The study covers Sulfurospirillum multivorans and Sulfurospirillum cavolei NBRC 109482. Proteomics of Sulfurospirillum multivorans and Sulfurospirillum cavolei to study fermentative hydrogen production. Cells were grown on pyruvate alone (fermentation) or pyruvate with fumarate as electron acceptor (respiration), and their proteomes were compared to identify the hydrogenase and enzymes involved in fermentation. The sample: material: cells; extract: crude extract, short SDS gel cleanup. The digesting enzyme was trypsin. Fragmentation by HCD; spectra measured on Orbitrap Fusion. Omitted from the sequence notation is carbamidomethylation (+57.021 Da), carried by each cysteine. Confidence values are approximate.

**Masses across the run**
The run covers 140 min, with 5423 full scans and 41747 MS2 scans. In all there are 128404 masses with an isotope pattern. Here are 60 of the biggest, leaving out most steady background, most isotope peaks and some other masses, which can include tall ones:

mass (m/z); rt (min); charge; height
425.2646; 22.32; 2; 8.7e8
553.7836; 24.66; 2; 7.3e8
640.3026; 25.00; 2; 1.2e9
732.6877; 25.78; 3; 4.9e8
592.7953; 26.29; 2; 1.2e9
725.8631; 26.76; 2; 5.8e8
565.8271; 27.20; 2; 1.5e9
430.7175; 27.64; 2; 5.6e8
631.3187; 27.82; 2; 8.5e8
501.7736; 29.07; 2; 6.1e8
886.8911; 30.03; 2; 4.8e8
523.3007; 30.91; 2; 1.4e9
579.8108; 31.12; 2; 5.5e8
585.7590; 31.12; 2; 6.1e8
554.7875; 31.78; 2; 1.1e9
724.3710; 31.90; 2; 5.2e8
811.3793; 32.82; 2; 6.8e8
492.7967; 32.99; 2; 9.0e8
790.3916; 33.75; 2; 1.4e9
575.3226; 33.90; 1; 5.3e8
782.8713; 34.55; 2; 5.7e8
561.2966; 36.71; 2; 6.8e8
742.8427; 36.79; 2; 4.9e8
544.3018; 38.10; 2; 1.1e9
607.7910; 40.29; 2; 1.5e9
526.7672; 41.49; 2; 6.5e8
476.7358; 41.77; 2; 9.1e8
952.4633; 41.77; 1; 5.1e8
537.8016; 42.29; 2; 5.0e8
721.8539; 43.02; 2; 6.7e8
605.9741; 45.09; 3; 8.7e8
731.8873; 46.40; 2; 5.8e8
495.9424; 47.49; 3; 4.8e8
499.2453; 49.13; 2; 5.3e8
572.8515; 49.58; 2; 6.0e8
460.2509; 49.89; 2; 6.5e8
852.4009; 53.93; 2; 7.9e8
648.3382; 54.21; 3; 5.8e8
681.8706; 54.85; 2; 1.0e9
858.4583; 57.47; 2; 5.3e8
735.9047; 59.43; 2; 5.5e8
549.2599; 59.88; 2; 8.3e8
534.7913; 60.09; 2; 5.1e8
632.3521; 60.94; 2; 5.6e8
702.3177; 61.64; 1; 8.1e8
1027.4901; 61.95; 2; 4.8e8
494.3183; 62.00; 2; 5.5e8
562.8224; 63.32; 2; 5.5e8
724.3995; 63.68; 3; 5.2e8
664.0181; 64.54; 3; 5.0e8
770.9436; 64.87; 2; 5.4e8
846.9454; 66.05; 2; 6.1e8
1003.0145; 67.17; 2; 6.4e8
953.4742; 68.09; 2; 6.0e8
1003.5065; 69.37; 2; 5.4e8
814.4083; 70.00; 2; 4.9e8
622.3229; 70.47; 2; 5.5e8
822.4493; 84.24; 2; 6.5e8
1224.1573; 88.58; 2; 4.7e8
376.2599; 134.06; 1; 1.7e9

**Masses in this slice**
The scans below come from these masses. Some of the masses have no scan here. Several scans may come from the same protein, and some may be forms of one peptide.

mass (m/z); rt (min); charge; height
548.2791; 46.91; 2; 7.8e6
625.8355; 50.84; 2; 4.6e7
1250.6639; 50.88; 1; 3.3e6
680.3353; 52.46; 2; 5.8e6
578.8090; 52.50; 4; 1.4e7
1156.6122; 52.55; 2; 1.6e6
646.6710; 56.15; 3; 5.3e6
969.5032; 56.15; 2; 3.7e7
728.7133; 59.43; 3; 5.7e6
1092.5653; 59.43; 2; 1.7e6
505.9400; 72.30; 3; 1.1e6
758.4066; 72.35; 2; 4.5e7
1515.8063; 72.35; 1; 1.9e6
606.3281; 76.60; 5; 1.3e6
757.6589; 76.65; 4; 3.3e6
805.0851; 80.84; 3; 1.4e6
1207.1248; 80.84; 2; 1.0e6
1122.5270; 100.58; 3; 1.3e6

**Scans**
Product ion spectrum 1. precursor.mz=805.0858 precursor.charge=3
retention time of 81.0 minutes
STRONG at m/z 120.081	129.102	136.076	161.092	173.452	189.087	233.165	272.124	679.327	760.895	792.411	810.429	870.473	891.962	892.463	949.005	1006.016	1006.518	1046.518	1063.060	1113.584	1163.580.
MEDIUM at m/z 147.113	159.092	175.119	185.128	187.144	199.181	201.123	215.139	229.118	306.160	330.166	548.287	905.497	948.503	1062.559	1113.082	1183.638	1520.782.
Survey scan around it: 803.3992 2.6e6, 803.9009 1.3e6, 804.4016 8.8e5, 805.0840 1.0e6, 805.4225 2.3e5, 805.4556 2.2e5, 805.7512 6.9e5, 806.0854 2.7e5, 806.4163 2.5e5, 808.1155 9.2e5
Fragment assignments: 175.119 [y1], 306.160 [y2], 548.287 [y4], 679.327 [y5], 792.411 [y6], 905.497 [y7], 1163.580 [y9], 1520.782 [y13], 760.895 [y13(2+)], 810.429 [y14(2+)], 891.962 [y15(2+)], 948.503 [y16(2+)], 1006.016 [y17(2+)], 1062.559 [y18(2+)], 1113.082 [y19(2+)], 189.087 [b2], 272.124 [b3-18], 161.092 [a2], 187.144 [int(TL-28)], 201.123 [int(LD-28)], 215.139 [int(TL)], 229.118 [int(LD)], 330.166 [int(TLD)], 136.076 [Imm-Y], 892.463 [y15(2+)+i], 949.005 [y16(2+)+i], 1006.518 [y17(2+)+i], 1063.060 [y18(2+)+i], 1113.584 [y19(2+)+i]
Potential peptides: {"TSTLDLYVAGTKEELLMIEMR": "99%"}

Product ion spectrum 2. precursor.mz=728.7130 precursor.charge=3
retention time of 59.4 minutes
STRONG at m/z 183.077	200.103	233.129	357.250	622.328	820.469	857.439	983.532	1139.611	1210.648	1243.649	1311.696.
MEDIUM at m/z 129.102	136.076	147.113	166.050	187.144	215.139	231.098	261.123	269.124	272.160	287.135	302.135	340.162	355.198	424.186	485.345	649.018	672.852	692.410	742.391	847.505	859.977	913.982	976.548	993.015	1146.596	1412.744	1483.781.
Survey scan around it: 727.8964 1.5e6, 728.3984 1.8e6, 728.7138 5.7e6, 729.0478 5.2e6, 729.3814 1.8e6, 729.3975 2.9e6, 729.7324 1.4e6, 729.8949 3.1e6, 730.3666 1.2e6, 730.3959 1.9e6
Fragment assignments: 147.113 [y1], 357.250 [y3], 485.345 [y4], 847.505 [y7], 976.548 [y8], 1139.611 [y9], 1210.648 [y10], 1311.696 [y11], 1412.744 [y12], 1483.781 [y13], 742.391 [y13(2+)], 857.439 [y15(2+)], 913.982 [y16(2+)], 993.015 [y18(2+)], 200.103 [b2], 287.135 [b3], 129.102 [y1-18], 183.077 [b2-17], 269.124 [b3-18], 340.162 [b4-18], 187.144 [int(IT-28)], 215.139 [int(IT)], 231.098 [int(TE)], 272.160 [int(SAI)], 302.135 [int(TEA)], 136.076 [Imm-Y]
Potential peptides: {"AQSAITEATTAYENTFKPLK": "99%"}

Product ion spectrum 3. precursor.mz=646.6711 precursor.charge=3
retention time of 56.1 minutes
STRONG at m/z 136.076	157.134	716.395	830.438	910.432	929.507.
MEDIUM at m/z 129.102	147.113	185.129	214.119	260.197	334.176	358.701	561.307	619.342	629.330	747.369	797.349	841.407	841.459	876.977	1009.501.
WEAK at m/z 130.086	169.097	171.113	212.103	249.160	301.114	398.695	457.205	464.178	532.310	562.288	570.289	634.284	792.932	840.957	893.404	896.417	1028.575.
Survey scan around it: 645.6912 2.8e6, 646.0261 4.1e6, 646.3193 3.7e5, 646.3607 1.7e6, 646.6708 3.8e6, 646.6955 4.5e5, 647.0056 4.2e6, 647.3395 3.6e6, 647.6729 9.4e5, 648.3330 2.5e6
Fragment assignments: 147.113 [y1], 260.197 [y2], 532.310 [y5], 619.342 [y6], 716.395 [y7], 358.701 [y7(2+)], 830.438 [y8], 929.507 [y9], 1028.575 [y10], 171.113 [b2], 334.176 [b3], 562.288 [b5], 747.369 [b7], 910.432 [b8], 1009.501 [b9], 129.102 [y1-18], 130.086 [y1-17], 893.404 [b8-17], 157.134 [int(AL-28)], 185.129 [int(AL)], 212.103 [int(NP)], 214.119 [int(VN)], 301.114 [int(DGQ)], 457.205 [int(PSNSA)], 464.178 [int(DGQY)], 570.289 [int(PSNSAL)], 136.076 [Imm-Y]
Potential peptides: {"IGYIDGQYVVNPSNSALK": "99%"}

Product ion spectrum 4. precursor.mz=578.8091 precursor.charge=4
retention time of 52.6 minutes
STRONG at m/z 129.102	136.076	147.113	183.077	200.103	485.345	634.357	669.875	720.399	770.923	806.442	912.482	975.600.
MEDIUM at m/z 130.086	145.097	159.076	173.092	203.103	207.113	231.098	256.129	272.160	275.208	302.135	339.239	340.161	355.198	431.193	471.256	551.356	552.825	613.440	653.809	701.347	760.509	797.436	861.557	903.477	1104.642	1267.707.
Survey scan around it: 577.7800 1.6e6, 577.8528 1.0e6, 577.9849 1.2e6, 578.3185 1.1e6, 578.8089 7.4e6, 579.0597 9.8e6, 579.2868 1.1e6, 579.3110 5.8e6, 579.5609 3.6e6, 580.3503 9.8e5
Against scan 2, this peptide measures about 128.09 Da heavier. Shared peaks include scan 2's b2 and y1. Moved by the same mass: scan 2's y3 to 485.345 (y4 here), y4 to 613.440 (y5 here), y7 to 975.600 (y8 here), y8 to 1104.642 (y9 here), y9 to 1267.707 (y10 here).
Fragment assignments: 147.113 [y1], 275.208 [y2], 485.345 [y4], 613.440 [y5], 760.509 [y6], 861.557 [y7], 975.600 [y8], 1104.642 [y9], 552.825 [y9(2+)], 1267.707 [y10], 634.357 [y10(2+)], 669.875 [y11(2+)], 720.399 [y12(2+)], 770.923 [y13(2+)], 806.442 [y14(2+)], 200.103 [b2], 471.256 [b5], 701.347 [b7], 129.102 [y1-18], 130.086 [y1-17], 797.436 [y14-18(2+)], 912.482 [y16-18(2+)], 183.077 [b2-17], 340.161 [b4-18], 145.097 [int(AT-28)], 159.076 [int(SA)], 173.092 [int(AT)], 203.103 [int(TT)], 231.098 [int(TE)], 272.160 [int(SAI)], 302.135 [int(TEA)], 339.239 [int(KPL)], 136.076 [Imm-Y]
Potential peptides: {"AQSAITEATTAYENTFKPLKK": "99%"}

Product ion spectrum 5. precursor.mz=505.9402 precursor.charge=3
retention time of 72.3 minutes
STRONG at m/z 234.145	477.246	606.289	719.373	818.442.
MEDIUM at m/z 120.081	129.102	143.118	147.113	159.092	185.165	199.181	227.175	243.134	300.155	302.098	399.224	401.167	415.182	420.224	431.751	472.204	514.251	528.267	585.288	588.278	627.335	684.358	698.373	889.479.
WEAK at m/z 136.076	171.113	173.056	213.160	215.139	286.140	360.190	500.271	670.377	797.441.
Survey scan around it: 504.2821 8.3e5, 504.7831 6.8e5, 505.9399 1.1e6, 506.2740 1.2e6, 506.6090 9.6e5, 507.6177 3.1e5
Fragment assignments: 147.113 [y1], 234.145 [y2], 420.224 [y3], 477.246 [y4], 606.289 [y5], 719.373 [y6], 360.190 [y6(2+)], 818.442 [y7], 889.479 [y8], 227.175 [b2], 399.224 [b4], 528.267 [b5], 627.335 [b6], 698.373 [b7], 797.441 [b8], 129.102 [y1-18], 588.278 [y5-18], 199.181 [a2], 500.271 [a5], 670.377 [a7], 143.118 [int(LG-28)], 171.113 [int(LG)], 173.056 [int(GD)], 185.165 [int(VL-28)], 213.160 [int(VL)], 215.139 [int(LE-28)], 243.134 [int(LE)], 286.140 [int(LGD)], 300.155 [int(EVA)], 302.098 [int(GDE)], 401.167 [int(GDEV)], 415.182 [int(LGDE)], 159.092 [Imm-W]
Potential peptides: {"ILGDEVAVLEGWSK": "99%"}

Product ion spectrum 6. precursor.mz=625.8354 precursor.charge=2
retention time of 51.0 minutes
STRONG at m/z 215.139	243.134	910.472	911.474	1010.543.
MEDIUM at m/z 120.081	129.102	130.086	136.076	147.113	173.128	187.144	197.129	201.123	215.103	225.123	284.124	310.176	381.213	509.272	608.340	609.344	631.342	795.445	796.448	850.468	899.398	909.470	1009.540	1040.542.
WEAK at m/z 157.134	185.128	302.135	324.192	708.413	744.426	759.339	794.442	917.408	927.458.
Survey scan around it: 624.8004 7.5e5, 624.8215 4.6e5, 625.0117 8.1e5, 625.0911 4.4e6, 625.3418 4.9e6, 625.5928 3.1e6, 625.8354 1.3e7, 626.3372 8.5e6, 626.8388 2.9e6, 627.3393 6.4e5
Fragment assignments: 147.113 [y1], 310.176 [y2], 381.213 [y3], 509.272 [y4], 608.340 [y5], 794.442 [y7], 909.470 [y8], 243.134 [b2], 129.102 [y1-18], 130.086 [y1-17], 225.123 [b2-18], 324.192 [b3-18], 215.139 [a2], 284.124 [int(VDS-18)], 302.135 [int(VDS)], 136.076 [Imm-Y]
Potential peptides: {"ELVDSVVQAYK": "99%"}

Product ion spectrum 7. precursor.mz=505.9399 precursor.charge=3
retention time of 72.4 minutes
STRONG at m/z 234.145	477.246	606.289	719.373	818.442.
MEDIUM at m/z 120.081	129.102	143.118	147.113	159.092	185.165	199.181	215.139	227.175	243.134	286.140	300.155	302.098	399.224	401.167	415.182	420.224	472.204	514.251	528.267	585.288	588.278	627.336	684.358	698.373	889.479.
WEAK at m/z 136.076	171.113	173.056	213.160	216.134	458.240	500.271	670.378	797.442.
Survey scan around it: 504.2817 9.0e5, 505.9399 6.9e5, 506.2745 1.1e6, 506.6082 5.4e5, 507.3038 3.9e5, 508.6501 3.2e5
Same precursor as scan 5 and at about the same time. The peaks in common include that scan's y1, y2, y3, y4, y5, y6, y7 and y8.
Fragment assignments: 147.113 [y1], 234.145 [y2], 420.224 [y3], 477.246 [y4], 606.289 [y5], 719.373 [y6], 818.442 [y7], 889.479 [y8], 227.175 [b2], 399.224 [b4], 528.267 [b5], 627.336 [b6], 698.373 [b7], 797.442 [b8], 129.102 [y1-18], 216.134 [y2-18], 588.278 [y5-18], 199.181 [a2], 500.271 [a5], 670.378 [a7], 143.118 [int(LG-28)], 171.113 [int(LG)], 173.056 [int(GD)], 185.165 [int(VL-28)], 213.160 [int(VL)], 215.139 [int(LE-28)], 243.134 [int(LE)], 286.140 [int(LGD)], 300.155 [int(EVA)], 302.098 [int(GDE)], 401.167 [int(GDEV)], 415.182 [int(LGDE)], 159.092 [Imm-W]
Potential peptides: {"ILGDEVAVLEGWSK": "99%"}

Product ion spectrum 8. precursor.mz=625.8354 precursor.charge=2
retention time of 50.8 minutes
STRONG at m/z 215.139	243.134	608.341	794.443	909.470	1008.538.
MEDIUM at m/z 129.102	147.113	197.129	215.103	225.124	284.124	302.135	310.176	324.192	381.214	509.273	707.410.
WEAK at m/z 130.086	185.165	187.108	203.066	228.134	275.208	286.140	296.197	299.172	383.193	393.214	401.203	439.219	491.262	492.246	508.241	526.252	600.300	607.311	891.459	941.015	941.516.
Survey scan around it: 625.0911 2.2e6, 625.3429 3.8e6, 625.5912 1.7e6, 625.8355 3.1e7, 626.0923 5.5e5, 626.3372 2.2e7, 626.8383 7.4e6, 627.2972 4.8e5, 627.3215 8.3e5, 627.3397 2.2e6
Same precursor as scan 6 and at about the same time. Recurring here: that scan's b2, y1, y2, y3, y4, y5, y7 and y8.
Fragment assignments: 147.113 [y1], 310.176 [y2], 381.214 [y3], 509.273 [y4], 608.341 [y5], 707.410 [y6], 794.443 [y7], 909.470 [y8], 1008.538 [y9], 243.134 [b2], 129.102 [y1-18], 130.086 [y1-17], 491.262 [y4-18], 492.246 [y4-17], 891.459 [y8-18], 225.124 [b2-18], 324.192 [b3-18], 439.219 [b4-18], 526.252 [b5-18], 215.139 [a2], 187.108 [int(SV)], 203.066 [int(DS)], 215.103 [int(VD)], 228.134 [int(VQ)], 284.124 [int(VDS-18)], 299.172 [int(VQA)], 302.135 [int(VDS)], 401.203 [int(VDSV)]
Potential peptides: {"ELVDSVVQAYK": "99%"}

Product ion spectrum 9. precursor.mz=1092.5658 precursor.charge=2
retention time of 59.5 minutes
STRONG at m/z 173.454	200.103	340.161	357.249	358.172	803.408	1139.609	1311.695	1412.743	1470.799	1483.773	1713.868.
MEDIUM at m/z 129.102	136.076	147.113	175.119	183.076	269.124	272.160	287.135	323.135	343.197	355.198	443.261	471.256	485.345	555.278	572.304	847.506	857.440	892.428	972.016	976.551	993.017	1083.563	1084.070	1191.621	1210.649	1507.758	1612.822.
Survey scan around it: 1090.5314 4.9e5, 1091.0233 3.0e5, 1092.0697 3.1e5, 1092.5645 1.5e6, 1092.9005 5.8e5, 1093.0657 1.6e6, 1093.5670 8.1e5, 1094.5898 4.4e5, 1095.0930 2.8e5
The same neutral mass as scan 2, in a different charge state and at about the same time. Shared peaks include scan 2's y8, y9, y10, y11, y12, y13, y15(2+) and y18(2+).
Fragment assignments: 147.113 [y1], 357.249 [y3], 485.345 [y4], 847.506 [y7], 976.551 [y8], 1139.609 [y9], 1210.649 [y10], 1311.695 [y11], 1412.743 [y12], 1483.773 [y13], 1612.822 [y14], 1713.868 [y15], 857.440 [y15(2+)], 993.017 [y18(2+)], 200.103 [b2], 287.135 [b3], 358.172 [b4], 471.256 [b5], 572.304 [b6], 129.102 [y1-18], 183.076 [b2-17], 269.124 [b3-18], 340.161 [b4-18], 555.278 [b6-17], 443.261 [a5], 1083.563 [parent-18(2+)], 272.160 [int(SAI)], 136.076 [Imm-Y], 1084.070 [parent-18(2+)+i]
Potential peptides: {"AQSAITEATTAYENTFKPLK": "99%"}

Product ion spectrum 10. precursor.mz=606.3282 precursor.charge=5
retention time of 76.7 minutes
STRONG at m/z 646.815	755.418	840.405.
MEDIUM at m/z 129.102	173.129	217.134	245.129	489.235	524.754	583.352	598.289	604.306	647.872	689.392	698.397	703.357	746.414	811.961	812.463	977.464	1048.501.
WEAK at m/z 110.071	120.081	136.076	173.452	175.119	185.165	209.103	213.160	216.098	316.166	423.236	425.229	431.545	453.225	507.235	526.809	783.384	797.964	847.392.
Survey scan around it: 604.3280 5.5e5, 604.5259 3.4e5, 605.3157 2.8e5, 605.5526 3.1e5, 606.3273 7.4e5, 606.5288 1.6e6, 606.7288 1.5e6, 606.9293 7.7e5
Fragment assignments: 175.119 [y1], 423.236 [y3], 783.384 [y6], 840.405 [y7], 977.464 [y8], 489.235 [y8(2+)], 1048.501 [y9], 524.754 [y9(2+)], 598.289 [y10(2+)], 646.815 [y11(2+)], 431.545 [y11(3+)], 703.357 [y12(2+)], 526.809 [b9(2+)], 583.352 [b10(2+)], 647.872 [b11(2+)], 698.397 [b12(2+)], 755.418 [b13(2+)], 811.961 [b14(2+)], 689.392 [b12-18(2+)], 746.414 [b13-18(2+)], 209.103 [int(AH)], 216.098 [int(TN)], 217.134 [int(PF-28)], 245.129 [int(PF)], 316.166 [int(PFA)], 453.225 [int(PFAH)], 110.071 [Imm-H], 120.081 [Imm-F], 812.463 [b14(2+)+i]
Potential peptides: {"KLDEIRPISIETNILPFAHGSCLFTR": "99%"}

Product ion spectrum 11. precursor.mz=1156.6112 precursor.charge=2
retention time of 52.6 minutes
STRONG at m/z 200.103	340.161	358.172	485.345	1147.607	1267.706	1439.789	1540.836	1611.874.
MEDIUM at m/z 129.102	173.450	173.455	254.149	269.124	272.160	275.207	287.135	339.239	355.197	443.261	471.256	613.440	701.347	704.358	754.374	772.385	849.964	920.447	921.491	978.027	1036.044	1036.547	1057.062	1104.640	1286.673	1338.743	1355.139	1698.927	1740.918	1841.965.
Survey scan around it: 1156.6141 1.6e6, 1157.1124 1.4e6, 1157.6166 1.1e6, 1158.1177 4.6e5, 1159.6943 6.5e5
Same neutral mass as scan 4, in a different charge state and at about the same time. The peaks in common include scan 4's b2, b5, b7, y2, y4, y5, y9 and y10.
Fragment assignments: 275.207 [y2], 485.345 [y4], 613.440 [y5], 1104.640 [y9], 1267.706 [y10], 1338.743 [y11], 1439.789 [y12], 1540.836 [y13], 1611.874 [y14], 1740.918 [y15], 1841.965 [y16], 921.491 [y16(2+)], 978.027 [y17(2+)], 1057.062 [y19(2+)], 200.103 [b2], 287.135 [b3], 358.172 [b4], 471.256 [b5], 701.347 [b7], 772.385 [b8], 129.102 [y1-18], 269.124 [b3-18], 340.161 [b4-18], 754.374 [b8-18], 443.261 [a5], 1147.607 [parent-18(2+)], 254.149 [int(SAI-18)], 272.160 [int(SAI)], 339.239 [int(KPL)]
Potential peptides: {"AQSAITEATTAYENTFKPLKK": "99%"}

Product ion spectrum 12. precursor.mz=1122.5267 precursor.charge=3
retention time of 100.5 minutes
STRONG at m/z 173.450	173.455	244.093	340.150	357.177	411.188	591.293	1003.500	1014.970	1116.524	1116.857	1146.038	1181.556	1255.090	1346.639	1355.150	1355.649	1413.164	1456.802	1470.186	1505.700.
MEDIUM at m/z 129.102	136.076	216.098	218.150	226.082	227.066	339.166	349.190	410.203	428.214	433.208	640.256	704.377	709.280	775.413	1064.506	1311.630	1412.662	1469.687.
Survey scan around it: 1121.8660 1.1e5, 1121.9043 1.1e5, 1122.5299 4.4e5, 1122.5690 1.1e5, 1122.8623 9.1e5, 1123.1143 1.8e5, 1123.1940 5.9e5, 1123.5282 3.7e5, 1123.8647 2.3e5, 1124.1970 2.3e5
Fragment assignments: 218.150 [y2], 349.190 [y3], 591.293 [y5], 704.377 [y6], 775.413 [y7], 1003.500 [y9], 1346.639 [y12], 1014.970 [y17(2+)], 1064.506 [y18(2+)], 1146.038 [y19(2+)], 1181.556 [y20(2+)], 1255.090 [y21(2+)], 1311.630 [y22(2+)], 1355.150 [y23(2+)], 1412.662 [y24(2+)], 1469.687 [y25(2+)], 244.093 [b2], 357.177 [b3], 428.214 [b4], 129.102 [y1-18], 226.082 [b2-18], 227.066 [b2-17], 339.166 [b3-18], 340.150 [b3-17], 410.203 [b4-18], 411.188 [b4-17], 640.256 [b6-17], 216.098 [a2], 1116.524 [parent-18(3+)], 1116.857 [parent-17(3+)], 136.076 [Imm-Y], 1355.649 [y23(2+)+i], 1413.164 [y24(2+)+i], 1470.186 [y25(2+)+i]
Potential peptides: {"QDLANDSIFAYVDEFYKDEVNNAINQMAK": "99%"}

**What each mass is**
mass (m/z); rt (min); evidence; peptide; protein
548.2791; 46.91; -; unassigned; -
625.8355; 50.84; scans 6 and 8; ELVDSVVQAYK; pnp
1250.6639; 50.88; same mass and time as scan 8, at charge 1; ELVDSVVQAYK; pnp
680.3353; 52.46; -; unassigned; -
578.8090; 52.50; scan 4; AQSAITEATTAYENTFKPLKK; pnp
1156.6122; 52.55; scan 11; AQSAITEATTAYENTFKPLKK; pnp
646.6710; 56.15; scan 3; IGYIDGQYVVNPSNSALK; pnp
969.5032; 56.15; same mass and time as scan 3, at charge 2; IGYIDGQYVVNPSNSALK; pnp
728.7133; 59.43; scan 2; AQSAITEATTAYENTFKPLK; pnp
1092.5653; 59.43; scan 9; AQSAITEATTAYENTFKPLK; pnp
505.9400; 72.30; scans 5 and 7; ILGDEVAVLEGWSK; pnp
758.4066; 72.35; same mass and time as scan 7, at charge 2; ILGDEVAVLEGWSK; pnp
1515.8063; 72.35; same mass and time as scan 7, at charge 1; ILGDEVAVLEGWSK; pnp
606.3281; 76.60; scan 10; KLDEIRPISIETNILPFAHGSCLFTR; pnp
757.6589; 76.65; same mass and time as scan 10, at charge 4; KLDEIRPISIETNILPFAHGSCLFTR; pnp
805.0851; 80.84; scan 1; TSTLDLYVAGTKEELLMIEMR; pnp
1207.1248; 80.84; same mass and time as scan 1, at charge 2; TSTLDLYVAGTKEELLMIEMR; pnp
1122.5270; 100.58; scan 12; QDLANDSIFAYVDEFYKDEVNNAINQMAK; pnp

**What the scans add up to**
- Scans 1, 2, 3, 4, 5, 6, 7, 8, 9, 10, 11 and 12: 8 peptides of Polyribonucleotide nucleotidyltransferase (pnp, A0AA86DXI2). These scans cover residues 149-187, 235-255, 264-292, 306-330 and 349-374 of its 747 residues.